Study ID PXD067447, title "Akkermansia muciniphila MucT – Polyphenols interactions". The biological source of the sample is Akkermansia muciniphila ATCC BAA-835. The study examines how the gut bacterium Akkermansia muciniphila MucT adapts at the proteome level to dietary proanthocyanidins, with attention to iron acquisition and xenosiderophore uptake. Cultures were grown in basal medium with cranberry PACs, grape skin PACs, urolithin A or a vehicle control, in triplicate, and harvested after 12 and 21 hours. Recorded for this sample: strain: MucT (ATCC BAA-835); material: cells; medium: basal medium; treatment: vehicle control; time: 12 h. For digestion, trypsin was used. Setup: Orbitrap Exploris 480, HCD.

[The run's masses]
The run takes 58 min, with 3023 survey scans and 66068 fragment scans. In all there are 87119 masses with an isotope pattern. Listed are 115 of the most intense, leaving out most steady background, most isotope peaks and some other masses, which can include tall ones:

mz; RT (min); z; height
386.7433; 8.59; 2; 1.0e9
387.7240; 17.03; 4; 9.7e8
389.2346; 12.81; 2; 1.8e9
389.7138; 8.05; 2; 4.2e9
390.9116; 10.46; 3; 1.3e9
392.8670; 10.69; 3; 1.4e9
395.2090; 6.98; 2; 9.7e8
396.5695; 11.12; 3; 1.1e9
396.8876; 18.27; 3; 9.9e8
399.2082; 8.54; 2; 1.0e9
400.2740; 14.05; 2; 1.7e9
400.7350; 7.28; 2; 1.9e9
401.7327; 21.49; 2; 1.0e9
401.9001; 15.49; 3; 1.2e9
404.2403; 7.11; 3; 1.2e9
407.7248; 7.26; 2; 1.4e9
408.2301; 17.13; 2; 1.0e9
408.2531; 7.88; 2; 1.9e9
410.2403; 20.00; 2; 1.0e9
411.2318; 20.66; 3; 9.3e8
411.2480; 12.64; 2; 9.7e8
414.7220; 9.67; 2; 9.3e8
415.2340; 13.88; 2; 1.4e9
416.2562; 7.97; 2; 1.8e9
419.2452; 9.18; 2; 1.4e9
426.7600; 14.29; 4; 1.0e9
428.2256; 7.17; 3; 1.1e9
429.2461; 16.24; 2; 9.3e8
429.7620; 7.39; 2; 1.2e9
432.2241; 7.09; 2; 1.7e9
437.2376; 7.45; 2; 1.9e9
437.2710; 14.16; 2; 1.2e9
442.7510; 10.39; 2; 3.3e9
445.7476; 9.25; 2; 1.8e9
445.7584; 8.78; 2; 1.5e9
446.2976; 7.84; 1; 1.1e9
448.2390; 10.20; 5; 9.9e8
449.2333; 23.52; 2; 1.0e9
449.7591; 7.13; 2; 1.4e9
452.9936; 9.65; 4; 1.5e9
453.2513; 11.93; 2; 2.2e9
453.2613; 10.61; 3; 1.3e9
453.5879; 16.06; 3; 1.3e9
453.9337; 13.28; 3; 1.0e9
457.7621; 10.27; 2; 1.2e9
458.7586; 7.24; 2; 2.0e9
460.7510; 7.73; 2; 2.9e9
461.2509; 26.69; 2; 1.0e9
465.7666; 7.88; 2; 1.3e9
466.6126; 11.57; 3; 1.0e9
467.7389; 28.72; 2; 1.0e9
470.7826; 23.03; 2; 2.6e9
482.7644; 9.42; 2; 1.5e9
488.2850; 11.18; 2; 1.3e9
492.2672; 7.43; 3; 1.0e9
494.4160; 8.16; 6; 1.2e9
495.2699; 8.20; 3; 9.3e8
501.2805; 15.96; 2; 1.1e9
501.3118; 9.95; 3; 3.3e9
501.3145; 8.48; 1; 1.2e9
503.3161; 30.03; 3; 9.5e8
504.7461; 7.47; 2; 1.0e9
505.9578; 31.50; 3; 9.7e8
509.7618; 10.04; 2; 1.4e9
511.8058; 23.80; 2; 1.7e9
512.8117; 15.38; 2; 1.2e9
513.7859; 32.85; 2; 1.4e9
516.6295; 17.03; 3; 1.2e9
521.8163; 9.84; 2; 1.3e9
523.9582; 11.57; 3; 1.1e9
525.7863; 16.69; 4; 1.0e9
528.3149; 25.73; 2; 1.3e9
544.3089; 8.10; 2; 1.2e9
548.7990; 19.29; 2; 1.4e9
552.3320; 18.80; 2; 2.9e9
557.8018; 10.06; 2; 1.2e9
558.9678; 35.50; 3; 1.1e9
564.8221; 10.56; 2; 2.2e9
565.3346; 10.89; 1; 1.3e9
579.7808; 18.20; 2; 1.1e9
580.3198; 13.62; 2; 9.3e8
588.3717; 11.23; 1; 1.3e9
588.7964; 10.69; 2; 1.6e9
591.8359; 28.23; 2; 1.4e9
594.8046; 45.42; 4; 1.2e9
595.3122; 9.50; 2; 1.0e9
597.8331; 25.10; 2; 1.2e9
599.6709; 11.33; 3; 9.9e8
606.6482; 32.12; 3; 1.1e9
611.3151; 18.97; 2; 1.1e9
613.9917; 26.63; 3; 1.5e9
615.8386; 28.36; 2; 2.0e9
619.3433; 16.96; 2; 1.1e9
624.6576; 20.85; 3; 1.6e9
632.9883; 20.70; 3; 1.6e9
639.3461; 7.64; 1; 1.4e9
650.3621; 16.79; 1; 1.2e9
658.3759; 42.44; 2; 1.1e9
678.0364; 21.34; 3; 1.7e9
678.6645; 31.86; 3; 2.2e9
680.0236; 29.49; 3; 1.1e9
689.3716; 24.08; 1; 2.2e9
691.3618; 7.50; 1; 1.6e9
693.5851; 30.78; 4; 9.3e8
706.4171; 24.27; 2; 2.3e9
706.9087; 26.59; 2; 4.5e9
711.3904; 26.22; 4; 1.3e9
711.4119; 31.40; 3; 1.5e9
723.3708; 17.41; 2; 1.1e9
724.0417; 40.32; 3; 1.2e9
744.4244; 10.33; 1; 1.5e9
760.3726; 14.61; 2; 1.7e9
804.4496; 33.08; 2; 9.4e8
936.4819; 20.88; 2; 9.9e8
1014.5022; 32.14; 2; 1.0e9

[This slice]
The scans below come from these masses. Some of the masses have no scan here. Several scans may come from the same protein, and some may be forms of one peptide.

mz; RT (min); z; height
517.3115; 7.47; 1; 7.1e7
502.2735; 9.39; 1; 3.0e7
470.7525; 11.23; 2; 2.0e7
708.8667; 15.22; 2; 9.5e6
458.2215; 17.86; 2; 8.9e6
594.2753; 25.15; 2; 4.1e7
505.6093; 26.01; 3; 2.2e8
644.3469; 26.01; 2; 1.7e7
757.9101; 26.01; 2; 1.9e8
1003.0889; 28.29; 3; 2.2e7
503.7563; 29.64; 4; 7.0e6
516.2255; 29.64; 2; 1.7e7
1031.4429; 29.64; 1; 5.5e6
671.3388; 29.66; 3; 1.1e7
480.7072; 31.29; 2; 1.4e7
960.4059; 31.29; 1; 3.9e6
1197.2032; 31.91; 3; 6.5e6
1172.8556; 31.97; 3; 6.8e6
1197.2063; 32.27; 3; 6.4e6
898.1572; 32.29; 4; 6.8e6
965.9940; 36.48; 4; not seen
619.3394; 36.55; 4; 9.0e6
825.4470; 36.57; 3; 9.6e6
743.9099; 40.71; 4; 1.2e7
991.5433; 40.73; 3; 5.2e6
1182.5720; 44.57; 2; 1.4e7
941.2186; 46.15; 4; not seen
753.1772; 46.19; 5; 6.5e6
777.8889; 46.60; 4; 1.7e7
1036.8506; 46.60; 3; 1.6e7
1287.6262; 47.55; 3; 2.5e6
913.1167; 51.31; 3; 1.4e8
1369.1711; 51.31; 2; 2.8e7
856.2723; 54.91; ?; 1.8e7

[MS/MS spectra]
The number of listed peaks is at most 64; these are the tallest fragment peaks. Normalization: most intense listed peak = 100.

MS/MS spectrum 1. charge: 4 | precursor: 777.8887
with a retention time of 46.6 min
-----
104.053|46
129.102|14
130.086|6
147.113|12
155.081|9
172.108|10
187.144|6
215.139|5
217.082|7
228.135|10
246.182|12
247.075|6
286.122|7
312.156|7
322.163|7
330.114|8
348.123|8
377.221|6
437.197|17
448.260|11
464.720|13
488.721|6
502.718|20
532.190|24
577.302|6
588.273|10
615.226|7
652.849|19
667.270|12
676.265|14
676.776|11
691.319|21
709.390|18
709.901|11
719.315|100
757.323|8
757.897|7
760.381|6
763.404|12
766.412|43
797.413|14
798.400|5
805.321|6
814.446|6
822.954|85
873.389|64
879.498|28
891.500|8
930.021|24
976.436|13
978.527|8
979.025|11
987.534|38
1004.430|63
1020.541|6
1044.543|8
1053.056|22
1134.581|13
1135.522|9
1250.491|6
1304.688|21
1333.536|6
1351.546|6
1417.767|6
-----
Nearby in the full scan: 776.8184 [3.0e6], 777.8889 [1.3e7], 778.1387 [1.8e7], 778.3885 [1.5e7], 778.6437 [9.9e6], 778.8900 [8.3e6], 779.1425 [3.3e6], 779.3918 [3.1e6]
Likeliest peptide: SGARESMPGMMDTILNLGLNEKSVEAMVK - secure
Protein: Pyruvate, phosphate dikinase (Amuc_1974, B2UNS1)
Fragment assignments: M immonium at 104.053; y1-H2O at 129.102; y1-NH3 at 130.086; y1 at 147.113; internal PG at 155.081; internal TI-CO at 187.144; internal TI at 215.139; internal ES at 217.082; internal LN at 228.135; y2 at 246.182; internal MD at 247.075; internal MPG at 286.122; internal ESM-H2O at 330.114; internal ESM at 348.123; y3 at 377.221; b9++ at 437.197; y4 at 448.260; b10++ at 502.718; internal PGMMD at 532.190; y5 at 577.302; b6 at 588.273; y12++ at 652.849; b13-H2O++ at 667.270; a7 at 691.319; y13++ at 709.390; b7 at 719.315; y14-NH3++ at 757.897; y7 at 763.404; y14++ at 766.412; y22+++ at 797.413; y15-NH3++ at 814.446; y15++ at 822.954; b9 at 873.389; y16++ at 879.498; y8 at 891.500; y17++ at 930.021; a10 at 976.436; y18-H2O++ at 978.527; y18-NH3++ at 979.025; y18++ at 987.534; b10 at 1004.430; y9 at 1020.541; y19-NH3++ at 1044.543; y19++ at 1053.056; y10 at 1134.581; b12 at 1250.491; y12 at 1304.688; b13-H2O at 1333.536; b13 at 1351.546; y13 at 1417.767

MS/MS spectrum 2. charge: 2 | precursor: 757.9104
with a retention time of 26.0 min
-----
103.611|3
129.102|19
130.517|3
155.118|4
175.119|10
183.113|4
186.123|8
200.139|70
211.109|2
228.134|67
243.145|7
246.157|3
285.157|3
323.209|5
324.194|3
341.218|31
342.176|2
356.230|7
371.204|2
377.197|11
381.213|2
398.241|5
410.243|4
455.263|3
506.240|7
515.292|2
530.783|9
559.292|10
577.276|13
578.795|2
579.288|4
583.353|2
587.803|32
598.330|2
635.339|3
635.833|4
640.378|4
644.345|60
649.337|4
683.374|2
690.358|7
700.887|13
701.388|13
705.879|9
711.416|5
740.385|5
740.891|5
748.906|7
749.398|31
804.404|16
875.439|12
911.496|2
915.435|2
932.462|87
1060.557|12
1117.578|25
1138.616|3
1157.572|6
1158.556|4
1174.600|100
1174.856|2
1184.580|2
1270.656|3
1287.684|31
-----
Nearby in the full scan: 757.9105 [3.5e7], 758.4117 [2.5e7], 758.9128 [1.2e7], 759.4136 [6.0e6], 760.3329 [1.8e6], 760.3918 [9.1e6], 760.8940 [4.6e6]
Likeliest peptide: NLLGGKGANLAEMAR - secure
Protein: Pyruvate, phosphate dikinase (Amuc_1974, B2UNS1)
Fragment assignments: y1 at 175.119; internal GK at 186.123; a2 at 200.139; b2-NH3 at 211.109; b2 at 228.134; internal GGK at 243.145; y2 at 246.157; b3-H2O at 323.209; b3-NH3 at 324.194; b3 at 341.218; internal LGGK at 356.230; internal KGAN at 371.204; y3 at 377.197; b4-NH3 at 381.213; b4 at 398.241; b5 at 455.263; y4 at 506.240; y10++ at 530.783; y11++ at 559.292; y5 at 577.276; y12-H2O++ at 578.795; y12-NH3++ at 579.288; b6 at 583.353; y12++ at 587.803; b13++ at 635.339; y13-NH3++ at 635.833; b7 at 640.378; y13++ at 644.345; y6 at 690.358; y14++ at 700.887; y14++ isotope at 701.388; b8 at 711.416; prec-H2O++ at 748.906; prec-NH3++ at 749.398; y7 at 804.404; y8 at 875.439; y9-NH3 at 915.435; y9 at 932.462; y10 at 1060.557; y11 at 1117.578; b12 at 1138.616; y12-NH3 at 1157.572; y12 at 1174.600; y13-NH3 at 1270.656; y13 at 1287.684

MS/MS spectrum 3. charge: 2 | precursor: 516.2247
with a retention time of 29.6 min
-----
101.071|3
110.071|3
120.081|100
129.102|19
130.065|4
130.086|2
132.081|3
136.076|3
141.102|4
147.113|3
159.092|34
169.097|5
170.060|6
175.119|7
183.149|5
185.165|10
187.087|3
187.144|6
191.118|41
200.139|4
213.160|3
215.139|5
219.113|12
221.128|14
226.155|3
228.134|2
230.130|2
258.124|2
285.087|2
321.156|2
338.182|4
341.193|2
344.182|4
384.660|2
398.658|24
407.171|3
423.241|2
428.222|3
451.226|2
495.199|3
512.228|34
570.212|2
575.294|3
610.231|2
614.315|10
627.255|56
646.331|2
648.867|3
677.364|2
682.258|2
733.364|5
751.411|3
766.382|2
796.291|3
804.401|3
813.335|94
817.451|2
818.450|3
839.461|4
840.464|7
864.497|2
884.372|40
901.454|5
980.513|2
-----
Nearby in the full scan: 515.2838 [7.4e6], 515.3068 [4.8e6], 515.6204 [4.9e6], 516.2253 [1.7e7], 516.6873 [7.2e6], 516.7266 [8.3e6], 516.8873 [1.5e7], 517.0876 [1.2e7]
Likeliest peptide: FAWDC[Propionamide]YR - probable
Protein: Pyruvate, phosphate dikinase (Amuc_1974, B2UNS1)
Fragment assignments: F immonium at 120.081; Y immonium at 136.076; W immonium at 159.092; y1 at 175.119; a2 at 191.118; b2 at 219.113; internal AW-CO at 230.130; internal AW at 258.124; y2-NH3 at 321.156; y2 at 338.182; y5-NH3++ at 398.658; y5++ at 407.171; y3-NH3 at 495.199; y3 at 512.228; y4-NH3 at 610.231; y4 at 627.255; y5 at 813.335; y6 at 884.372

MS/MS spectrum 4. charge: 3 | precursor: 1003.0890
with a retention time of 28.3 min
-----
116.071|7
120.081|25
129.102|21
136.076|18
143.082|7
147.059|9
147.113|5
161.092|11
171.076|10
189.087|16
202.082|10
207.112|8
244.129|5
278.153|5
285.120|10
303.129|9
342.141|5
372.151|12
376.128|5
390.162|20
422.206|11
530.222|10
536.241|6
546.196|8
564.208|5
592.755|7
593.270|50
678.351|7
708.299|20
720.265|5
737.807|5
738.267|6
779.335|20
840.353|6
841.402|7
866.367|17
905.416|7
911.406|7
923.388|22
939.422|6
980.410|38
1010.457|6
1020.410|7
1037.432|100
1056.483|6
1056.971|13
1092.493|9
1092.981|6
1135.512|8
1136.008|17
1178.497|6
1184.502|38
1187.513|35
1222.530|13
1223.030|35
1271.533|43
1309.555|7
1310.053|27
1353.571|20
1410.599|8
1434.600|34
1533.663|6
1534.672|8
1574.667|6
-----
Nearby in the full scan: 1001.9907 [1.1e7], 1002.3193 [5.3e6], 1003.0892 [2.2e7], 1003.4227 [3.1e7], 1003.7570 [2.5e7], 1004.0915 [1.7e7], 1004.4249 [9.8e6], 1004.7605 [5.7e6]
Likeliest peptide: STNSC[Propionamide]ACSASTDKFVYSFGGGSADGNGSMK - favoured
Protein: Pyruvate, phosphate dikinase (Amuc_1974, B2UNS1), if the peptide is right
Fragment assignments: F immonium at 120.081; y1-H2O at 129.102; Y immonium at 136.076; y1 at 147.113; a2 at 161.092; b2-H2O at 171.076; b2 at 189.087; internal NS at 202.082; internal DK at 244.129; y2 at 278.153; b3-H2O at 285.120; b3 at 303.129; b4-H2O at 372.151; internal NSC[Propionamide] at 376.128; b4 at 390.162; y4 at 422.206; b5-H2O at 546.196; b5 at 564.208; y13++ at 592.755; y6 at 593.270; y7 at 708.299; b14++ at 737.807; y8 at 779.335; y9 at 866.367; y10 at 923.388; y11 at 980.410; y12-NH3 at 1020.410; y12 at 1037.432; y23++ at 1135.512; y23++ isotope at 1136.008; y24-NH3++ at 1178.497; y13 at 1184.502; y25++ at 1222.530; y25++ isotope at 1223.030; y14 at 1271.533; y26++ at 1309.555; y15 at 1434.600; y16 at 1533.663; y16 isotope at 1534.672

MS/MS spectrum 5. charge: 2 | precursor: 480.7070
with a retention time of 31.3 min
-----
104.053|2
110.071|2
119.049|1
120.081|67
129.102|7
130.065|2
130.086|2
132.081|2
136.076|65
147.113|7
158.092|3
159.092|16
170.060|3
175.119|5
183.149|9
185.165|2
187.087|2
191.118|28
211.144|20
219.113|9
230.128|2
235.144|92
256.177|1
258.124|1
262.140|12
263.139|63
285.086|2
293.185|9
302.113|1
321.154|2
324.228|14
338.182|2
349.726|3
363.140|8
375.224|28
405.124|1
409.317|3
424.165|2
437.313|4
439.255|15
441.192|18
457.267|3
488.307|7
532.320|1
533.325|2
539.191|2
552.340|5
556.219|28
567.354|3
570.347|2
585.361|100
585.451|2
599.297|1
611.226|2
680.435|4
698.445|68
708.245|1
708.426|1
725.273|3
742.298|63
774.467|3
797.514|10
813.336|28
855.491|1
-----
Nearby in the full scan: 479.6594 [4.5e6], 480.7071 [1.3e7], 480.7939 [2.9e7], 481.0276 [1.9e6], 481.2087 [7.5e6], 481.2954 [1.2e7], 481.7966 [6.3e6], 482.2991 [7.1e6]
Compared with scan 3, the neutral mass is about 71.04 Da lighter. Recurring here: that scan's b2, y1 and y2. Moved by the same mass: that scan's y3 to 441.192, y4 to 556.219, y5 to 742.298, y6 to 813.336.
Likeliest peptide: FAWDCYR - secure
Protein: Pyruvate, phosphate dikinase (Amuc_1974, B2UNS1)
Fragment assignments: F immonium at 120.081; Y immonium at 136.076; y1-NH3 at 158.092; W immonium at 159.092; y1 at 175.119; a2 at 191.118; b2 at 219.113; y2-NH3 at 321.154; y2 at 338.182; y5-NH3++ at 363.140; internal WDC at 405.124; y3-NH3 at 424.165; y3 at 441.192; y4-NH3 at 539.191; y4 at 556.219; y5-NH3 at 725.273; y5 at 742.298; y6 at 813.336
Probable co-eluting peptide: YVIPIIDK, charge 2, m/z 480.79; its peaks: y1 at 147.113; y2 at 262.140; b2 at 263.139; y3 at 375.224; y4 at 488.307; y5 at 585.361; y6 at 698.445; y7 at 797.514

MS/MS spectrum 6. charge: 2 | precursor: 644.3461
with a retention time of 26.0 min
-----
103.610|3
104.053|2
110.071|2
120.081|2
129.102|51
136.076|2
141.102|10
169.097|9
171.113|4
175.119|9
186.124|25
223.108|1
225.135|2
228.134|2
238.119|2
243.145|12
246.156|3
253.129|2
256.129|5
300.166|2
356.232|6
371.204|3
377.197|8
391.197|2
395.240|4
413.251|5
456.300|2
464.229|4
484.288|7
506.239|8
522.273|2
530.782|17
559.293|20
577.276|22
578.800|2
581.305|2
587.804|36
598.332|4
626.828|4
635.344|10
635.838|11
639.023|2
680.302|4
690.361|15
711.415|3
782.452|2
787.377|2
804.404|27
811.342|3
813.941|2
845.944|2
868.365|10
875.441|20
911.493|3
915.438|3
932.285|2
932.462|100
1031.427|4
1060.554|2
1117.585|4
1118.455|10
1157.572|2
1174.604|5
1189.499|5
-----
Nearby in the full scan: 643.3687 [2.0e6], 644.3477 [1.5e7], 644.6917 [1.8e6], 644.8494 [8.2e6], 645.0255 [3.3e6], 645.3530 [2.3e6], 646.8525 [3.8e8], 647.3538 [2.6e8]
Relative to scan 2, this peptide measures about 227.13 Da lighter. The two peak together, so the shorter may have broken off the longer in the ion source. The peaks in common include that scan's y8, y9, y10, y10++, y11, y11++, y12 and y12++. Moved by the same mass: that scan's b4 to 171.113 (b2 here), b5 to 228.134 (b3 here), b6 to 356.232 (b4 here), b7 to 413.251 (b5 here), b8 to 484.288 (b6 here).
Likeliest peptide: LGGKGANLAEMAR - secure
Protein: Pyruvate, phosphate dikinase (Amuc_1974, B2UNS1)
Fragment assignments: M immonium at 104.053; b2 at 171.113; y1 at 175.119; internal GK at 186.124; b3 at 228.134; internal GGK at 243.145; y2 at 246.156; internal GGKG at 300.166; b4 at 356.232; internal KGAN at 371.204; y3 at 377.197; b5-H2O at 395.240; b5 at 413.251; b6 at 484.288; y4 at 506.239; y10-NH3++ at 522.273; y10++ at 530.782; y11++ at 559.293; y5 at 577.276; y12-H2O++ at 578.800; b7-NH3 at 581.305; y12++ at 587.804; b7 at 598.332; prec-H2O++ at 635.344; prec-NH3++ at 635.838; y6 at 690.361; b8 at 711.415; b9 at 782.452; y7-NH3 at 787.377; y7 at 804.404; y8 at 875.441; b10 at 911.493; y9-NH3 at 915.438; y9 at 932.462; y10 at 1060.554; y11 at 1117.585; y12-NH3 at 1157.572; y12 at 1174.604

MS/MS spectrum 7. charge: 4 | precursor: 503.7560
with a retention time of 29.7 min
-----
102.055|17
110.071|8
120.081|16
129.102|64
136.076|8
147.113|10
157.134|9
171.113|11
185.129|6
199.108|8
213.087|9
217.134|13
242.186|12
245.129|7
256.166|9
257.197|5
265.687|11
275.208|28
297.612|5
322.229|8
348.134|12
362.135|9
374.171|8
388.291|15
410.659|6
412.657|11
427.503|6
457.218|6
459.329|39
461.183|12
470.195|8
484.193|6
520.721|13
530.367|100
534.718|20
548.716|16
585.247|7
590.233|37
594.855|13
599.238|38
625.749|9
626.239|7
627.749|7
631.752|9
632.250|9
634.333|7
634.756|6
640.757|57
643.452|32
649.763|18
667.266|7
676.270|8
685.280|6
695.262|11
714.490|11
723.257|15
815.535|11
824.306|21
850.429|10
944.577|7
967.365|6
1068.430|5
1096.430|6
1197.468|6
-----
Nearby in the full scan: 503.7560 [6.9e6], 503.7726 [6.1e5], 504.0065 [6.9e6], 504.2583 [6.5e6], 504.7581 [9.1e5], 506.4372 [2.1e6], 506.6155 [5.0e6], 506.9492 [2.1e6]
Likeliest peptide: TPDEDHEPFETAIAAIKK - probable; alternatively PTDEDHEPFETAIAAIKK - outside chance
The peaks leave doubt about the order of one residue pair.
Protein: Pyruvate, phosphate dikinase (Amuc_1974, B2UNS1)
Fragment assignments, assuming the first: E immonium at 102.055; H immonium at 110.071; F immonium at 120.081; y1-H2O at 129.102; y1 at 147.113; internal AI-CO at 157.134; a2 at 171.113; internal AI at 185.129; b2 at 199.108; internal PD at 213.087; internal PF-CO at 217.134; internal IK at 242.186; internal PF at 245.129; internal AIA at 256.166; y2-H2O at 257.197; y5++ at 265.687; y2 at 275.208; y6++ at 322.229; b6++ at 348.134; internal EPF at 374.171; y3 at 388.291; b7++ at 412.657; y4 at 459.329; b8++ at 461.183; y5 at 530.367; b9++ at 534.718; b10-H2O++ at 590.233; y11++ at 594.855; b10++ at 599.238; b11-H2O++ at 640.757; y6 at 643.452; b11++ at 649.763; a6 at 667.266; b12-H2O++ at 676.270; b12++ at 685.280; b6 at 695.262; y7 at 714.490; internal PDEDHE at 723.257; y8 at 815.535; b7 at 824.306; y9 at 944.577; b9 at 1068.430; b10 at 1197.468

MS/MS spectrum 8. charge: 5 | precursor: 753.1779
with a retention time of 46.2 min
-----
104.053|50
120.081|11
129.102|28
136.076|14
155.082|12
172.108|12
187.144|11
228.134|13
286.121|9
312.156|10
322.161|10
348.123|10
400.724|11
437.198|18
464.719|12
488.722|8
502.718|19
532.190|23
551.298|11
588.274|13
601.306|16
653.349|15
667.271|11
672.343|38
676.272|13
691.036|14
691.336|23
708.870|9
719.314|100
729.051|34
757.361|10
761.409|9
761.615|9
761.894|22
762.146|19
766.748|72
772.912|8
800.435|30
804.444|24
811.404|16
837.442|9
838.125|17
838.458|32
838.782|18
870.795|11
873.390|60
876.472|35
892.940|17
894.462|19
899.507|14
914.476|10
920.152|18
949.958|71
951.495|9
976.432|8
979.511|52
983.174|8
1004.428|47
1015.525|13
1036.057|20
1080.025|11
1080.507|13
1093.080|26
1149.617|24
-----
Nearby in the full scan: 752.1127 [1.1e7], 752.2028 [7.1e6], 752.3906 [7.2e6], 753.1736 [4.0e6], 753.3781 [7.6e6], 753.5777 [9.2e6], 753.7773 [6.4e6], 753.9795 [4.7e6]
Compared with scan 1, the neutral mass is about 653.33 Da heavier. Recurring here: scan 1's b6, b7, b9, b9++, b10 and b10++. Moved by the same mass, divided by the ion's charge: scan 1's y1 to 800.435 (y7 here), y2 to 899.507 (y8 here), y12++ to 979.511 (y18++ here), y13++ to 1036.057 (y19++ here), y14++ to 1093.080 (y20++ here).
Likeliest peptide: SGARESMPGMMDTILNLGLNEKSVEAMVKATNNPR - secure
Protein: Pyruvate, phosphate dikinase (Amuc_1974, B2UNS1)
Fragment assignments: M immonium at 104.053; internal PG at 155.082; internal LN at 228.134; internal MPG at 286.121; internal ESM at 348.123; y7++ at 400.724; b9++ at 437.198; b10++ at 502.718; internal PGMMD at 532.190; y10++ at 551.298; b6 at 588.274; y5 at 601.306; y18+++ at 653.349; b13-H2O++ at 667.271; y6 at 672.343; b13++ at 676.272; y19+++ at 691.036; y13++ at 708.870; b7 at 719.314; y20+++ at 729.051; y21+++ at 766.748; y14++ at 772.912; y7 at 800.435; y22+++ at 804.444; y15++ at 837.442; y23+++ at 838.125; y23+++ isotope at 838.458; b9 at 873.390; y24+++ at 876.472; y16++ at 894.462; y8 at 899.507; y25+++ at 920.152; a10 at 976.432; y18++ at 979.511; b10 at 1004.428; y19++ at 1036.057; y20++ at 1093.080; y21++ at 1149.617

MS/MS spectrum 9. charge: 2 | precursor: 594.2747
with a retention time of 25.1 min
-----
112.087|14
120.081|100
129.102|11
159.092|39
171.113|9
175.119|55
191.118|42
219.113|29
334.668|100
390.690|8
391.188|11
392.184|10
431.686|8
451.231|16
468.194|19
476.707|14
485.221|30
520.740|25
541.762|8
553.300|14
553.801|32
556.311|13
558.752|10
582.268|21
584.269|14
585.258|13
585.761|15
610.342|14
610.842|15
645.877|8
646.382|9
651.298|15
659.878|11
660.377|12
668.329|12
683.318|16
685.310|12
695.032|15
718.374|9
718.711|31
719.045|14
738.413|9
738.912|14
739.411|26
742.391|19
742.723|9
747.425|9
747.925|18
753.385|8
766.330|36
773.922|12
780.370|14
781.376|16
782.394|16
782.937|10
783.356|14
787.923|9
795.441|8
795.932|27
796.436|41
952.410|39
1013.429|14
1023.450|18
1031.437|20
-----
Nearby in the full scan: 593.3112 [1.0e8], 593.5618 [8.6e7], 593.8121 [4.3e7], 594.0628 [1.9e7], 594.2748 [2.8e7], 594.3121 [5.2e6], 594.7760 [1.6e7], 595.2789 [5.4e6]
Compared with scan 3, this peptide measures about 156.10 Da heavier. Shared peaks include scan 3's b2 and y1. Moved by the same mass, divided by the ion's charge: scan 3's y3 to 668.329 (y4 here), y4 to 783.356 (y5 here), y5++ to 485.221 (y6++ here).
Likeliest peptide: FAWDC[Propionamide]YRR - favoured
Protein: Pyruvate, phosphate dikinase (Amuc_1974, B2UNS1), if the peptide is right
Fragment assignments: R-NH3 immonium at 112.087; F immonium at 120.081; W immonium at 159.092; y1 at 175.119; a2 at 191.118; b2 at 219.113; y4++ at 334.668; y5++ at 392.184; y6-NH3++ at 476.707; y6++ at 485.221; y7++ at 520.740; prec-NH3++ at 585.761; y4-NH3 at 651.298; y4 at 668.329; y5-NH3 at 766.330; y5 at 783.356; y6-NH3 at 952.410; b7 at 1013.429; y7-NH3 at 1023.450

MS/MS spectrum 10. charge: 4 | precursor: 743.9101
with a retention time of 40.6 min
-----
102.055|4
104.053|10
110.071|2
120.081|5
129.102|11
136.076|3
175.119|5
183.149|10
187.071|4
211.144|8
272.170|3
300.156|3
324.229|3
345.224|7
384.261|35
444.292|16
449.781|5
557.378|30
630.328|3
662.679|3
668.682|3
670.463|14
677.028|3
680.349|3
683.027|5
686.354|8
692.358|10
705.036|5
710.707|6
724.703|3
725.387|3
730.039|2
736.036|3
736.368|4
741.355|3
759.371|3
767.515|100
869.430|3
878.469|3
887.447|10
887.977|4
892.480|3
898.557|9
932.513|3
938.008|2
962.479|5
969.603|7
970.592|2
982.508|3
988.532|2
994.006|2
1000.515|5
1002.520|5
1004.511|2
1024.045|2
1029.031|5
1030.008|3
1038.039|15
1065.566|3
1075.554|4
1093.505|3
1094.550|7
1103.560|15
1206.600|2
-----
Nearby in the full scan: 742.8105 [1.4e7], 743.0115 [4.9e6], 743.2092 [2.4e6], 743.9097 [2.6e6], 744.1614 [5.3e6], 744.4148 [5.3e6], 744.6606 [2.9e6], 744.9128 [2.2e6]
Likeliest peptide: EGIAKMEQILGRKFGDTEAMPLLVAVR - secure
Protein: Pyruvate, phosphate dikinase (Amuc_1974, B2UNS1)
Fragment assignments: a1 at 102.055; M immonium at 104.053; F immonium at 120.081; y1 at 175.119; internal PL-CO at 183.149; b2 at 187.071; internal PL at 211.144; b3 at 300.156; internal PLL at 324.229; y3 at 345.224; y7++ at 384.261; y4 at 444.292; y8++ at 449.781; y5 at 557.378; b6 at 630.328; b18+++ at 668.682; y6 at 670.463; b19+++ at 692.358; b20+++ at 736.036; b20+++ isotope at 736.368; b7-H2O at 741.355; b7 at 759.371; y7 at 767.515; b8-H2O at 869.430; b16-H2O++ at 878.469; y8 at 898.557; y9 at 969.603; b9-H2O at 982.508; b18-NH3++ at 994.006; b9 at 1000.515; b18++ at 1002.520; b19-H2O++ at 1029.031; b19++ at 1038.039; b20-H2O++ at 1094.550; b20++ at 1103.560

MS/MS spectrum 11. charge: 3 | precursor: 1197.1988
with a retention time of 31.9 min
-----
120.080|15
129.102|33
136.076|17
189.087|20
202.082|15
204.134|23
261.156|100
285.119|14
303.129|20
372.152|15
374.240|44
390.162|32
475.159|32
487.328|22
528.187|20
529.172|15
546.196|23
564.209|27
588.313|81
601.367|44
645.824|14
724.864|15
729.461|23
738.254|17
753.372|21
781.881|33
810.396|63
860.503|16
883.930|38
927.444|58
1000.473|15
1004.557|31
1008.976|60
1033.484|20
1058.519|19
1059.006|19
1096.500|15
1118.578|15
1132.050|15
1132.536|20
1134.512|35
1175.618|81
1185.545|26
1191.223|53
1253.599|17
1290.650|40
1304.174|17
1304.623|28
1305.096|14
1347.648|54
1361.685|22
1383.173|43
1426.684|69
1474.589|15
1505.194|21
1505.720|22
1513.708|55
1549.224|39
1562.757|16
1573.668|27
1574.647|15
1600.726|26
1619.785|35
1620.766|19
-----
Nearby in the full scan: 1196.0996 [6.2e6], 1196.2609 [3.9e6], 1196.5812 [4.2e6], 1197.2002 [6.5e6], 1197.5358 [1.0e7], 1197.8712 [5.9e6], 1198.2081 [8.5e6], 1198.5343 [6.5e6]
Likeliest peptide: STNSCAC[Propionamide]SASTDKFVYSFGGGSADGNGSMKNLLGGK - probable
Protein: Pyruvate, phosphate dikinase (Amuc_1974, B2UNS1)
Fragment assignments: F immonium at 120.080; y1-H2O at 129.102; Y immonium at 136.076; b2 at 189.087; internal NS at 202.082; y2 at 204.134; y3 at 261.156; b3-H2O at 285.119; b3 at 303.129; b4-H2O at 372.152; y4 at 374.240; b4 at 390.162; b5-H2O at 475.159; y5 at 487.328; b6-H2O at 546.196; b6 at 564.209; y12++ at 588.313; y6 at 601.367; y13++ at 645.824; y15++ at 724.864; y7 at 729.461; b7 at 738.254; y16++ at 753.372; y17++ at 781.881; y18++ at 810.396; y8 at 860.503; y19++ at 883.930; y20++ at 927.444; y21-NH3++ at 1000.473; y10 at 1004.557; y21++ at 1008.976; y22++ at 1058.519; y33+++ at 1096.500; y23++ at 1132.050; y34+++ at 1134.512; y12 at 1175.618; y25++ at 1253.599; y13 at 1290.650; y27++ at 1347.648; y14 at 1361.685; y28++ at 1383.173; y29++ at 1426.684; b14 at 1474.589; y30-NH3++ at 1505.194; y16 at 1505.720; y30++ at 1513.708; y31++ at 1549.224; y17 at 1562.757; b15 at 1573.668; y32++ at 1600.726; y18 at 1619.785

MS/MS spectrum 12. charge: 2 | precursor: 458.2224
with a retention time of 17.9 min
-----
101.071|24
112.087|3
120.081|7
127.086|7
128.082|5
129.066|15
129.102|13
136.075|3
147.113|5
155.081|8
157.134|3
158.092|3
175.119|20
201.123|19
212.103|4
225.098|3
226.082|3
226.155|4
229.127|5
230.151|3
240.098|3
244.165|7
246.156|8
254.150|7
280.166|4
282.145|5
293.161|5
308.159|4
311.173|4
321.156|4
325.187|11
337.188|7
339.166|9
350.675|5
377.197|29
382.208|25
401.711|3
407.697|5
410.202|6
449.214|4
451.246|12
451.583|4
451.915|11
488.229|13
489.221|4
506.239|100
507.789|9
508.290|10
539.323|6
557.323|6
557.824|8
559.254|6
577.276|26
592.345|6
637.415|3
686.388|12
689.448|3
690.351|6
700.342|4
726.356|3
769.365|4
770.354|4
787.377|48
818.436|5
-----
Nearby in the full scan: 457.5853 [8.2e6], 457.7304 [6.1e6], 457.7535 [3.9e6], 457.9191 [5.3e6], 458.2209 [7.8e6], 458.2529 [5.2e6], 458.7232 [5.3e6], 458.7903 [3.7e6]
Compared with scan 6, this peptide measures about 372.25 Da lighter. The peaks in common include that scan's y1, y2, y3, y4 and y5. Shifted by that mass: scan 6's b7 to 226.082 (b3 here), b8 to 339.166 (b4 here), b9 to 410.202 (b5 here).
Likeliest peptide: GAN[Ammonia-loss]LAEMAR - favoured
Protein: Pyruvate, phosphate dikinase (Amuc_1974, B2UNS1), if the peptide is right
Fragment assignments: a2 at 101.071; R-NH3 immonium at 112.087; b2 at 129.066; y1-NH3 at 158.092; y1 at 175.119; b3 at 226.082; y2-NH3 at 229.127; y2 at 246.156; internal AN[Ammonia-loss]L at 282.145; a4 at 311.173; b4-H2O at 321.156; b4 at 339.166; y3 at 377.197; a5 at 382.208; b5 at 410.202; prec-H2O++ at 449.214; y4-H2O at 488.229; y4 at 506.239; y5 at 577.276; y7-H2O at 769.365; y7-NH3 at 770.354; y7 at 787.377

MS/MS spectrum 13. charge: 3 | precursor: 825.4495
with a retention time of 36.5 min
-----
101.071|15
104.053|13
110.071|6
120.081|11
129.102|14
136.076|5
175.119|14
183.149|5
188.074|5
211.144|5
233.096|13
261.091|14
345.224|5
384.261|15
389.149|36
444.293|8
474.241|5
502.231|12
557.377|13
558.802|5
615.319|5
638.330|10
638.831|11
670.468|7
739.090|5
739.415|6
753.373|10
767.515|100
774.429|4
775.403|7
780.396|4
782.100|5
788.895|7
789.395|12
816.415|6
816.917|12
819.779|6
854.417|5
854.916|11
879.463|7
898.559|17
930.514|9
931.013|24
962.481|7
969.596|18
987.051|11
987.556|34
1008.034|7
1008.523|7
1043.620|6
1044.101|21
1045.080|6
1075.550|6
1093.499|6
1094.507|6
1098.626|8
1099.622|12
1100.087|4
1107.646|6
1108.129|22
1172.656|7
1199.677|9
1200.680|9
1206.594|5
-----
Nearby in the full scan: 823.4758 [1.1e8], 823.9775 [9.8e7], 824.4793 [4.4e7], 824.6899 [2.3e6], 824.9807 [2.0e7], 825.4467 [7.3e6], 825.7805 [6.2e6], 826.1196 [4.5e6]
Relative to scan 10, the neutral mass is about 498.28 Da lighter. The peaks in common include scan 10's y3, y4, y5, y6, y7, y7++, y8 and y9. Shifted by that mass, divided by the ion's charge: scan 10's b7 to 261.091 (b2 here), b9 to 502.231 (b4 here), b18++ to 753.373 (b13++ here), b19++ to 788.895 (b14++ here), b20++ to 854.417 (b15++ here).
Likeliest peptide: MEQILGRKFGDTEAMPLLVAVR - secure
Protein: Pyruvate, phosphate dikinase (Amuc_1974, B2UNS1)
Fragment assignments: Q immonium at 101.071; M immonium at 104.053; F immonium at 120.081; y1 at 175.119; internal PL-CO at 183.149; internal PL at 211.144; a2 at 233.096; b2 at 261.091; y3 at 345.224; y7++ at 384.261; b3 at 389.149; y4 at 444.293; a4 at 474.241; b4 at 502.231; y5 at 557.377; b5 at 615.319; b11++ at 638.330; b11++ isotope at 638.831; y6 at 670.468; b13++ at 753.373; y7 at 767.515; b14++ at 788.895; b14++ isotope at 789.395; prec-NH3+++ at 819.779; b15++ at 854.417; b15++ isotope at 854.916; y8 at 898.559; y17++ at 930.514; y9 at 969.596; y18++ at 987.051; y10 at 1098.626; y11 at 1199.677; y11 isotope at 1200.680

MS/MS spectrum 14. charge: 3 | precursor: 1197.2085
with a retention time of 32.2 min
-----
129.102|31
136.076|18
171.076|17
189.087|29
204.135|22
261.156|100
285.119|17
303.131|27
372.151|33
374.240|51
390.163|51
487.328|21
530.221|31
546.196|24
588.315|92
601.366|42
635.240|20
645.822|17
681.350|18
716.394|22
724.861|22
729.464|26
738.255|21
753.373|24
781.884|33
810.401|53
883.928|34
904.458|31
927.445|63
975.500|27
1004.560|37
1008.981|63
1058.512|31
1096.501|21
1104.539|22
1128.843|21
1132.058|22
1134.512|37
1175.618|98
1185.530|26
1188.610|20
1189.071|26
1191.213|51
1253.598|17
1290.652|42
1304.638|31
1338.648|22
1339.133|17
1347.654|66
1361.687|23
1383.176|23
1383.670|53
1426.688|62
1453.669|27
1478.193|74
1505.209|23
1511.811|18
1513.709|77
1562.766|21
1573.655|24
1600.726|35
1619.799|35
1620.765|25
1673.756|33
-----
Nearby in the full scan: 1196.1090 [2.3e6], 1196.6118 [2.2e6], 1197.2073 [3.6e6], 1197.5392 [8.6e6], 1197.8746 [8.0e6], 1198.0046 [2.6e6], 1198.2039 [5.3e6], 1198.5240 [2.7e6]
Same precursor as scan 11 and at about the same time. A modification may sit on another residue here, which would move the fragments between the two sites. Recurring here: scan 11's y23++, y25++, y27++, y28++, y29++, y32++, y33+++ and y34+++.
Likeliest peptide: STNSC[Propionamide]ACSASTDKFVYSFGGGSADGNGSMKNLLGGK - probable
Protein: Pyruvate, phosphate dikinase (Amuc_1974, B2UNS1)
Fragment assignments: y1-H2O at 129.102; Y immonium at 136.076; b2-H2O at 171.076; b2 at 189.087; y2 at 204.135; y3 at 261.156; b3-H2O at 285.119; b3 at 303.131; b4-H2O at 372.151; y4 at 374.240; b4 at 390.163; y5 at 487.328; b5-H2O at 546.196; y12++ at 588.315; y6 at 601.366; b6 at 635.240; y13++ at 645.822; y14++ at 681.350; y15++ at 724.861; y7 at 729.464; b7 at 738.255; y16++ at 753.373; y17++ at 781.884; y18++ at 810.401; y19++ at 883.928; y20++ at 927.445; y10 at 1004.560; y21++ at 1008.981; y22++ at 1058.512; y33+++ at 1096.501; y23++ at 1132.058; y34+++ at 1134.512; y12 at 1175.618; prec-H2O+++ at 1191.213; y25++ at 1253.598; y13 at 1290.652; y27-H2O++ at 1338.648; y27-NH3++ at 1339.133; y27++ at 1347.654; y14 at 1361.687; y28++ at 1383.176; y28++ isotope at 1383.670; y29++ at 1426.688; y30++ at 1478.193; y31-NH3++ at 1505.209; y31++ at 1513.709; y17 at 1562.766; b15 at 1573.655; y32++ at 1600.726; y18 at 1619.799

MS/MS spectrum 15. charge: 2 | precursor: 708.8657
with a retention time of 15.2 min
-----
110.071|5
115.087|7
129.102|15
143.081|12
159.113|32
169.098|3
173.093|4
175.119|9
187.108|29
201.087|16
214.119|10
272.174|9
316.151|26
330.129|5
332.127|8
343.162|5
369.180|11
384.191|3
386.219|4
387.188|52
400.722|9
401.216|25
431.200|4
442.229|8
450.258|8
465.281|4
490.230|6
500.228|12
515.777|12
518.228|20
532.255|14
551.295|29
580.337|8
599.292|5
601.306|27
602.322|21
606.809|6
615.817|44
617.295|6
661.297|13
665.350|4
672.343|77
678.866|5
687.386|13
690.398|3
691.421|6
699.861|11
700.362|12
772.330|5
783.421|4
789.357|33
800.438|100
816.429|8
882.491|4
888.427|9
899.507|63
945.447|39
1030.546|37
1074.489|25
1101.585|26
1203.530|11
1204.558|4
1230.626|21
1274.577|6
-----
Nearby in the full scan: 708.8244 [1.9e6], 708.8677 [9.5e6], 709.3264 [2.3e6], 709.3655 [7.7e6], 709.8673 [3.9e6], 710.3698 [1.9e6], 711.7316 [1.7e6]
Compared with scan 8, this peptide measures about 2345.14 Da lighter. Shared peaks include that scan's y5, y6, y7, y7++, y8 and y10++.
Likeliest peptide: SVEAMVKATNNPR - secure
Protein: Pyruvate, phosphate dikinase (Amuc_1974, B2UNS1)
Fragment assignments: a2 at 159.113; b2-H2O at 169.098; internal AT at 173.093; y1 at 175.119; b2 at 187.108; internal EA at 201.087; y2 at 272.174; b3 at 316.151; internal EAM at 332.127; b4-H2O at 369.180; y3 at 386.219; b4 at 387.188; y7++ at 400.722; y8++ at 450.258; a5 at 490.230; y9++ at 515.777; b5 at 518.228; y10++ at 551.295; b6-H2O at 599.292; y5 at 601.306; y11-H2O++ at 606.809; y11++ at 615.817; b6 at 617.295; y12++ at 665.350; y6 at 672.343; prec-H2O++ at 699.861; prec-H2O++ isotope at 700.362; y7 at 800.438; b8 at 816.429; y8 at 899.507; y9 at 1030.546; y10 at 1101.585; y11 at 1230.626

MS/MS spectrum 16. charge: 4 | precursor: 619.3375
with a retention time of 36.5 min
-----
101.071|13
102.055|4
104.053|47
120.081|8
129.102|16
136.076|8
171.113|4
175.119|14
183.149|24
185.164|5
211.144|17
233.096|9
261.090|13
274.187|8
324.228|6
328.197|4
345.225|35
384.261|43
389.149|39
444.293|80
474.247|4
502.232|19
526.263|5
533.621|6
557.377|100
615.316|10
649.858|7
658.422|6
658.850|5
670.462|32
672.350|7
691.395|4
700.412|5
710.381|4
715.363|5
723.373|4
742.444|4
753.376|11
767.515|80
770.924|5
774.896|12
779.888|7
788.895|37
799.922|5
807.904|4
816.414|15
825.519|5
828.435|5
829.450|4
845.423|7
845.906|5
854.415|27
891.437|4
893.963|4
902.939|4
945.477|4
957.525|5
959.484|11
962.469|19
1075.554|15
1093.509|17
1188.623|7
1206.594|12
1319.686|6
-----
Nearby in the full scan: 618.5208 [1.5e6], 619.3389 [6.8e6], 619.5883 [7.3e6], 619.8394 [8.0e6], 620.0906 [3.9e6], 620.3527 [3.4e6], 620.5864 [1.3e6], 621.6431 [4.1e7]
Same neutral mass as scan 13, at another charge and at about the same time. Shared peaks include scan 13's b15++, y1, y3, y4, y5, y6, y7 and y7++.
Likeliest peptide: MEQILGRKFGDTEAMPLLVAVR - secure
Protein: Pyruvate, phosphate dikinase (Amuc_1974, B2UNS1)
Fragment assignments: Q immonium at 101.071; E immonium at 102.055; M immonium at 104.053; F immonium at 120.081; internal LG at 171.113; y1 at 175.119; internal PL-CO at 183.149; internal PL at 211.144; a2 at 233.096; b2 at 261.090; y2 at 274.187; internal PLL at 324.228; y3-NH3 at 328.197; y3 at 345.225; y7++ at 384.261; b3 at 389.149; y4 at 444.293; b4 at 502.232; b14+++ at 526.263; y5 at 557.377; b5 at 615.316; y6 at 670.462; b13++ at 753.376; y7 at 767.515; b14-H2O++ at 779.888; b14++ at 788.895; b7 at 828.435; b15-NH3++ at 845.906; b15++ at 854.415; b16++ at 902.939; b17++ at 959.484

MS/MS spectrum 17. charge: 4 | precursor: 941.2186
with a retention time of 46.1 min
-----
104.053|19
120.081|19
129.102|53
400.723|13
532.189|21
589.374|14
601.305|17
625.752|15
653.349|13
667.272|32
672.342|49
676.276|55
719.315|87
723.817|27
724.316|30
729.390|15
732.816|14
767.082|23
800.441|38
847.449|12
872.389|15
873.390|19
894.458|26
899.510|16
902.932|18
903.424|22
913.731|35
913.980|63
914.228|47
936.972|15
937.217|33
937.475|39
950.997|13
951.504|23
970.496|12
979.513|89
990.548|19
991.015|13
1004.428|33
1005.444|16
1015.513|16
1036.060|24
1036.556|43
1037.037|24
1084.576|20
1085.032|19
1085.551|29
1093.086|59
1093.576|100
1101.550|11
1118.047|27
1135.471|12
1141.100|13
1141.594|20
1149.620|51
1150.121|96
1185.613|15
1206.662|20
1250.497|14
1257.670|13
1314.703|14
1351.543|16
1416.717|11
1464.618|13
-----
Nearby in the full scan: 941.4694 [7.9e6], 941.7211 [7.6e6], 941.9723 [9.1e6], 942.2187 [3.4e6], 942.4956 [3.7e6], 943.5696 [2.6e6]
The same neutral mass as scan 8, in a different charge state and at about the same time. The peaks in common include scan 8's y7++, y8, y16++, y18++, y18+++, y19++, y20++ and y21++.
Likeliest peptide: SGARESMPGMMDTILNLGLNEKSVEAMVKATNNPR - secure
Protein: Pyruvate, phosphate dikinase (Amuc_1974, B2UNS1)
Fragment assignments: M immonium at 104.053; y7++ at 400.723; internal PGMMD at 532.189; y5 at 601.305; b12++ at 625.752; y18+++ at 653.349; b13-H2O++ at 667.272; y6 at 672.342; b13++ at 676.276; b7 at 719.315; b14-H2O++ at 723.817; b14-H2O++ isotope at 724.316; b14++ at 732.816; y7 at 800.441; b9 at 873.390; y16++ at 894.458; y8 at 899.510; b17++ at 902.932; prec-NH3++++ at 936.972; prec-NH3++++ isotope at 937.217; prec-NH3++++ 2nd isotope at 937.475; y17++ at 950.997; y17++ isotope at 951.504; y18-H2O++ at 970.496; y18++ at 979.513; b10 at 1004.428; y19++ at 1036.060; y19++ isotope at 1036.556; y20++ at 1093.086; b11 at 1135.471; y21-NH3++ at 1141.100; y21-NH3++ isotope at 1141.594; y21++ at 1149.620; y21++ isotope at 1150.121; b12 at 1250.497; b13 at 1351.543; y13 at 1416.717; b14 at 1464.618

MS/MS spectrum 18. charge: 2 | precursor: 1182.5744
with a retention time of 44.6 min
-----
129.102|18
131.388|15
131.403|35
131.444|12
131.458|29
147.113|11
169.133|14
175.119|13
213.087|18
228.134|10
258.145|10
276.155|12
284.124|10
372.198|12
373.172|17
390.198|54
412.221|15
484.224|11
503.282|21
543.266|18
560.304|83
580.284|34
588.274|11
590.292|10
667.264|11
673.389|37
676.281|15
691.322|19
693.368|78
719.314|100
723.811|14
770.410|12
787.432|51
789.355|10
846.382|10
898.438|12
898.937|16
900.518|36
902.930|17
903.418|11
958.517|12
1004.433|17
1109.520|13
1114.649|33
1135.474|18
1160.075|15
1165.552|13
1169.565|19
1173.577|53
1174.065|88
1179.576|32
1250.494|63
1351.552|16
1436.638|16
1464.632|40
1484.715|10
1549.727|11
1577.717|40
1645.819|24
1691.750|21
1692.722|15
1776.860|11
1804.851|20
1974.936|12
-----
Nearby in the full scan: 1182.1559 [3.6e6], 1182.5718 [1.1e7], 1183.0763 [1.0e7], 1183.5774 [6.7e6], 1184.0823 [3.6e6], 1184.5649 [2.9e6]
Against scan 1, this peptide measures about 744.39 Da lighter. Recurring here: that scan's b6, b7, b10, b12, b13 and y1. Moved by the same mass: scan 1's y9 to 276.155 (y2 here), y10 to 390.198 (y3 here), y12 to 560.304 (y5 here), y13 to 673.389 (y6 here).
Likeliest peptide: SGARESMPGMMDTILNLGLNEK - secure
Protein: Pyruvate, phosphate dikinase (Amuc_1974, B2UNS1)
Fragment assignments: y1-H2O at 129.102; y1 at 147.113; internal LN at 228.134; y2-H2O at 258.145; y2 at 276.155; b4 at 372.198; y3-NH3 at 373.172; y3 at 390.198; b5-NH3 at 484.224; y4 at 503.282; y5 at 560.304; b6 at 588.274; b13-H2O++ at 667.264; y6 at 673.389; b13++ at 676.281; a7 at 691.322; b7 at 719.314; b14-H2O++ at 723.811; y7-NH3 at 770.410; y7 at 787.432; b15++ at 789.355; b16++ at 846.382; y8 at 900.518; b17++ at 902.930; b10 at 1004.433; b21++ at 1109.520; y10 at 1114.649; b11 at 1135.474; prec-H2O++ at 1173.577; prec-NH3++ at 1174.065; b12 at 1250.494; b13 at 1351.552; a14 at 1436.638; b14 at 1464.632; a15 at 1549.727; b15 at 1577.717; y15 at 1645.819; b16 at 1691.750; y16 at 1776.860; b17 at 1804.851; b19 at 1974.936

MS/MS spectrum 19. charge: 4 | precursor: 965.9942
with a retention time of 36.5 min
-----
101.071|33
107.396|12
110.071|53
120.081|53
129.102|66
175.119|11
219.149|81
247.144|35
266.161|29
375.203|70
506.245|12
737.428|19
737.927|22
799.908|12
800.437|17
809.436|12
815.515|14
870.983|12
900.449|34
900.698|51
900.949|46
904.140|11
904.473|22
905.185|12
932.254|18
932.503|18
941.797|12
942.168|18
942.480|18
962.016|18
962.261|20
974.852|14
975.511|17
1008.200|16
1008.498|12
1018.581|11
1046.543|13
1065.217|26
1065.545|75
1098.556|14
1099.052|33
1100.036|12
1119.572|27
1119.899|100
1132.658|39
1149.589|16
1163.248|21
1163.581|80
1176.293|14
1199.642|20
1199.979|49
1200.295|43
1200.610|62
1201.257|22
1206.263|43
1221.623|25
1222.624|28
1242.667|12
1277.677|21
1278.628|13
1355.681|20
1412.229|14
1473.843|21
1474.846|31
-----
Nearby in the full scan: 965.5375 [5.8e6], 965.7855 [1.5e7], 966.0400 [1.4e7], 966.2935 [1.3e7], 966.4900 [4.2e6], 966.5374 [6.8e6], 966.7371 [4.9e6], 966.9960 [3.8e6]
Likeliest peptide: FVQMYGDVVLGVQKTPDEDHEPFETAIAAIKKER - uncertain
Protein: Pyruvate, phosphate dikinase (Amuc_1974, B2UNS1), if the peptide is right
Fragment assignments: Q immonium at 101.071; H immonium at 110.071; F immonium at 120.081; y1 at 175.119; a2 at 219.149; b2 at 247.144; b3 at 375.203; b4 at 506.245; y13++ at 737.428; y13++ isotope at 737.927; y7 at 815.515; y19++ at 1098.556; y19++ isotope at 1099.052; y13 at 1473.843; y13 isotope at 1474.846

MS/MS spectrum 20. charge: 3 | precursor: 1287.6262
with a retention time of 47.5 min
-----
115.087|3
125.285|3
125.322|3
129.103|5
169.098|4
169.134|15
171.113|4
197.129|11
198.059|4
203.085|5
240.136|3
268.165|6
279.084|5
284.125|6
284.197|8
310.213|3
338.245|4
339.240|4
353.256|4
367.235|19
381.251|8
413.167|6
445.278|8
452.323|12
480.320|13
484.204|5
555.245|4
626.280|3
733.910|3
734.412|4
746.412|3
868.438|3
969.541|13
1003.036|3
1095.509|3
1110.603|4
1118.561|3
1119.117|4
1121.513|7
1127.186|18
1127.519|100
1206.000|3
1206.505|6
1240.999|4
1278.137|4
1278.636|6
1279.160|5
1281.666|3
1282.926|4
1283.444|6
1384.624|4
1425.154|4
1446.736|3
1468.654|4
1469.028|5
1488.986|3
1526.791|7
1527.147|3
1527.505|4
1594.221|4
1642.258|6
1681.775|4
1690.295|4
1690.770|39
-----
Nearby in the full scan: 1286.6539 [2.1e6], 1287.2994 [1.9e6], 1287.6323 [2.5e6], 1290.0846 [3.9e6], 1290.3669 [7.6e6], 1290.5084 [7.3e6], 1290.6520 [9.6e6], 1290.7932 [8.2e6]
Likeliest peptide: IGLPVPPGFTITTEVCTYYYDHGCTYPAQLDAQVK - uncertain
Protein: Pyruvate, phosphate dikinase (Amuc_1974, B2UNS1), if the peptide is right
Fragment assignments: y1-H2O at 129.103; b2 at 171.113; b3 at 284.197; a4 at 353.256; b4 at 381.251; y4 at 445.278; a5 at 452.323; b5 at 480.320; y9 at 969.541; y28++ at 1594.221

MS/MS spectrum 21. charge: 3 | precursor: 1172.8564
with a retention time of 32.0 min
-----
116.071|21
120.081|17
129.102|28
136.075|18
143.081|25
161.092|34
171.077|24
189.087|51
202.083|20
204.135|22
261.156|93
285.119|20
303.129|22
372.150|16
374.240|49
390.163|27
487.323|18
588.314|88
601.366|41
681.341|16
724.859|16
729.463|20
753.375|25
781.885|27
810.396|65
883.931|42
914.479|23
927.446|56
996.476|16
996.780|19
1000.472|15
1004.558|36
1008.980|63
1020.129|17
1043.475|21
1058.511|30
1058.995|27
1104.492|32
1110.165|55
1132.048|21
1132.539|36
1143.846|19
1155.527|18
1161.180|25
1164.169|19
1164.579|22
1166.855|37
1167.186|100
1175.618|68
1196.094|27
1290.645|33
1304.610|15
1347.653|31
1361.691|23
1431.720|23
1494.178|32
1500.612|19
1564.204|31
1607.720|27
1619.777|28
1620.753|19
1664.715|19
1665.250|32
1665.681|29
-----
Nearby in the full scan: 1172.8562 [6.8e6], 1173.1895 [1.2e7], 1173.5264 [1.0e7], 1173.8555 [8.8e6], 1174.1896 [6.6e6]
Likeliest peptide: no peptide assigned

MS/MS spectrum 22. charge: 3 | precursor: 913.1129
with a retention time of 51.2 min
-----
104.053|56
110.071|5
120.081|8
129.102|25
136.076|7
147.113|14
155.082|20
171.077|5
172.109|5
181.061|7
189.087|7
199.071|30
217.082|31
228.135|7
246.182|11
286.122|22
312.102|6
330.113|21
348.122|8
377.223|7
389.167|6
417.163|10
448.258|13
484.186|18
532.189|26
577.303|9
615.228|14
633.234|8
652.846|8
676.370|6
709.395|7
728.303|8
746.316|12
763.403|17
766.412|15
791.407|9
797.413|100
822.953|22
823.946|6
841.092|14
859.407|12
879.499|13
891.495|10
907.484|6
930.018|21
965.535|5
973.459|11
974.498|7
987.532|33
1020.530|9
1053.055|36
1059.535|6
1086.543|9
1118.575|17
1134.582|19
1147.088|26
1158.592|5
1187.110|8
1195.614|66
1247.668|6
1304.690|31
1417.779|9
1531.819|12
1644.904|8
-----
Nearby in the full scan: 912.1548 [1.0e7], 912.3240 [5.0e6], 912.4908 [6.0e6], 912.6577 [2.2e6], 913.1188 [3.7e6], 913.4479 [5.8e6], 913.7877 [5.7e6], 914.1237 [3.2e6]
Against scan 1, this peptide measures about 371.21 Da lighter. Shared peaks include scan 1's y13++, y14++, y15++, y16++, y17++, y18++, y19++ and y22+++. Shifted by that mass: that scan's b10 to 633.234 (b6 here).
Likeliest peptide: ESMPGMMDTILNLGLNEKSVEAMVK - secure
Protein: Pyruvate, phosphate dikinase (Amuc_1974, B2UNS1)
Fragment assignments: M immonium at 104.053; y1-H2O at 129.102; y1 at 147.113; internal PG at 155.082; a2 at 189.087; b2-H2O at 199.071; b2 at 217.082; internal LN at 228.135; y2 at 246.182; internal MPG at 286.122; b3-H2O at 330.113; b3 at 348.122; y3 at 377.223; internal MPGM at 417.163; y4 at 448.258; b5-H2O at 484.186; internal PGMMD at 532.189; y5 at 577.303; b6-H2O at 615.228; b6 at 633.234; y12++ at 652.846; y6 at 676.370; y13++ at 709.395; y7 at 763.403; y14++ at 766.412; y22+++ at 797.413; y15++ at 822.953; y23+++ at 841.092; y16++ at 879.499; y8 at 891.495; y17++ at 930.018; y18++ at 987.532; y9 at 1020.530; y19++ at 1053.055; y20++ at 1118.575; y10 at 1134.582; y21++ at 1147.088; y22-NH3++ at 1187.110; y22++ at 1195.614; y11 at 1247.668; y12 at 1304.690; y13 at 1417.779; y14 at 1531.819; y15 at 1644.904

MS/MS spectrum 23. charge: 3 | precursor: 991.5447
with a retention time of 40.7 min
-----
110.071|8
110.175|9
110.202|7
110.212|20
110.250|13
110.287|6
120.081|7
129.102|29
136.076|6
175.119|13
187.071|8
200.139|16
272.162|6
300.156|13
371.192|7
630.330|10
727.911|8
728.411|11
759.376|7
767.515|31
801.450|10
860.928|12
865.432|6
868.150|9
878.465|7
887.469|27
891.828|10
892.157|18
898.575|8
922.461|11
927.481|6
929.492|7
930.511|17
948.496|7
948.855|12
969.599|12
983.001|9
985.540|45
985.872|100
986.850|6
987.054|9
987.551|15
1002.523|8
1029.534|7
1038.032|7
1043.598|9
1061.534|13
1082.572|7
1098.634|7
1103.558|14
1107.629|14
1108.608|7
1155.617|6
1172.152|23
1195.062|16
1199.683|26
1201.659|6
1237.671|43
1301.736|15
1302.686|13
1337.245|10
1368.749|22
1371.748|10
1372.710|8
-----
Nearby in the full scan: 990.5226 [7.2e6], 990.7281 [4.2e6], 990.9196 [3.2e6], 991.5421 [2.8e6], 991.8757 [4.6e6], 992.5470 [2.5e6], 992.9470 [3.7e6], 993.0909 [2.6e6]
Same neutral mass as scan 10, at another charge and at about the same time. The peaks in common include that scan's b6, b7, b18++, b19++, b20++, y1, y7 and y9.
Likeliest peptide: EGIAKMEQILGRKFGDTEAMPLLVAVR - secure
Protein: Pyruvate, phosphate dikinase (Amuc_1974, B2UNS1)
Fragment assignments: F immonium at 120.081; y1 at 175.119; b2 at 187.071; internal AK at 200.139; a3 at 272.162; b3 at 300.156; b4 at 371.192; b6 at 630.330; b13++ at 727.911; b13++ isotope at 728.411; b7 at 759.376; y7 at 767.515; b14++ at 801.450; b16-H2O++ at 878.465; b16++ at 887.469; y24+++ at 891.828; y24+++ isotope at 892.157; b17-NH3++ at 929.492; y17++ at 930.511; y9 at 969.599; prec-H2O+++ at 985.540; prec-NH3+++ at 985.872; y18++ at 987.054; y18++ isotope at 987.551; b18++ at 1002.523; b19-NH3++ at 1029.534; b19++ at 1038.032; y19++ at 1043.598; y10 at 1098.634; b20++ at 1103.558; y20++ at 1107.629; y21++ at 1172.152; y11 at 1199.683; y22++ at 1237.671; y23++ at 1301.736; y24++ at 1337.245; y13 at 1371.748

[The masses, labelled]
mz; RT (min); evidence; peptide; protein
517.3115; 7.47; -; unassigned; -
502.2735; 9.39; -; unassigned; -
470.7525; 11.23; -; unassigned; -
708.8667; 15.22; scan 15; SVEAMVKATNNPR; Pyruvate, phosphate dikinase (B2UNS1)
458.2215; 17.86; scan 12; GAN[Ammonia-loss]LAEMAR (uncertain); Pyruvate, phosphate dikinase (B2UNS1), if the peptide is right
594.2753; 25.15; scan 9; FAWDC[Propionamide]YRR (uncertain); Pyruvate, phosphate dikinase (B2UNS1), if the peptide is right
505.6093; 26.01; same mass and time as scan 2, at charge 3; NLLGGKGANLAEMAR; Pyruvate, phosphate dikinase (B2UNS1)
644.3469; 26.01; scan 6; LGGKGANLAEMAR; Pyruvate, phosphate dikinase (B2UNS1)
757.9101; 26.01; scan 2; NLLGGKGANLAEMAR; Pyruvate, phosphate dikinase (B2UNS1)
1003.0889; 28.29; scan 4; STNSC[Propionamide]ACSASTDKFVYSFGGGSADGNGSMK (uncertain); Pyruvate, phosphate dikinase (B2UNS1), if the peptide is right
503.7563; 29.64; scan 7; TPDEDHEPFETAIAAIKK; Pyruvate, phosphate dikinase (B2UNS1)
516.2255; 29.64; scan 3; FAWDC[Propionamide]YR; Pyruvate, phosphate dikinase (B2UNS1)
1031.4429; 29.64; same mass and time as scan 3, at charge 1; FAWDC[Propionamide]YR; Pyruvate, phosphate dikinase (B2UNS1)
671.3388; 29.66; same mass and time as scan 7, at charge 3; TPDEDHEPFETAIAAIKK; Pyruvate, phosphate dikinase (B2UNS1)
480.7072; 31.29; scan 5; FAWDCYR; Pyruvate, phosphate dikinase (B2UNS1)
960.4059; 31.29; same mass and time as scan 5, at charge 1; FAWDCYR; Pyruvate, phosphate dikinase (B2UNS1)
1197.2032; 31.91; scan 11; STNSCAC[Propionamide]SASTDKFVYSFGGGSADGNGSMKNLLGGK; Pyruvate, phosphate dikinase (B2UNS1)
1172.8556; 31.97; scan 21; unassigned; -
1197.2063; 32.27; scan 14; STNSC[Propionamide]ACSASTDKFVYSFGGGSADGNGSMKNLLGGK; Pyruvate, phosphate dikinase (B2UNS1)
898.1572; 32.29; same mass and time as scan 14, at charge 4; STNSC[Propionamide]ACSASTDKFVYSFGGGSADGNGSMKNLLGGK; Pyruvate, phosphate dikinase (B2UNS1)
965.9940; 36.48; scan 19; FVQMYGDVVLGVQKTPDEDHEPFETAIAAIKKER (uncertain); Pyruvate, phosphate dikinase (B2UNS1), if the peptide is right
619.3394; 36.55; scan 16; MEQILGRKFGDTEAMPLLVAVR; Pyruvate, phosphate dikinase (B2UNS1)
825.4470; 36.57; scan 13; MEQILGRKFGDTEAMPLLVAVR; Pyruvate, phosphate dikinase (B2UNS1)
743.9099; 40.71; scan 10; EGIAKMEQILGRKFGDTEAMPLLVAVR; Pyruvate, phosphate dikinase (B2UNS1)
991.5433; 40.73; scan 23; EGIAKMEQILGRKFGDTEAMPLLVAVR; Pyruvate, phosphate dikinase (B2UNS1)
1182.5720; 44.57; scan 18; SGARESMPGMMDTILNLGLNEK; Pyruvate, phosphate dikinase (B2UNS1)
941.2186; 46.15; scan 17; SGARESMPGMMDTILNLGLNEKSVEAMVKATNNPR; Pyruvate, phosphate dikinase (B2UNS1)
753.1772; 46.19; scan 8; SGARESMPGMMDTILNLGLNEKSVEAMVKATNNPR; Pyruvate, phosphate dikinase (B2UNS1)
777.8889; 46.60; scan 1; SGARESMPGMMDTILNLGLNEKSVEAMVK; Pyruvate, phosphate dikinase (B2UNS1)
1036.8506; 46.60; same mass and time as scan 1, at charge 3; SGARESMPGMMDTILNLGLNEKSVEAMVK; Pyruvate, phosphate dikinase (B2UNS1)
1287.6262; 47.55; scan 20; IGLPVPPGFTITTEVCTYYYDHGCTYPAQLDAQVK (uncertain); Pyruvate, phosphate dikinase (B2UNS1), if the peptide is right
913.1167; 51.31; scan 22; ESMPGMMDTILNLGLNEKSVEAMVK; Pyruvate, phosphate dikinase (B2UNS1)
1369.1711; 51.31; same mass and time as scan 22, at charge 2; ESMPGMMDTILNLGLNEKSVEAMVK; Pyruvate, phosphate dikinase (B2UNS1)
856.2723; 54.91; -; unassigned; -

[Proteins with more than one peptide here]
- Scans 1, 2, 3, 5, 6, 7, 8, 10, 11, 13, 14, 15, 16, 17, 18, 22 and 23: 12 peptides of Pyruvate, phosphate dikinase (Amuc_1974, B2UNS1). These scans cover residues 2-46, 82-150 and 166-183 of its 914 residues. Scans 4, 9, 12, 19 and 20 may belong here too.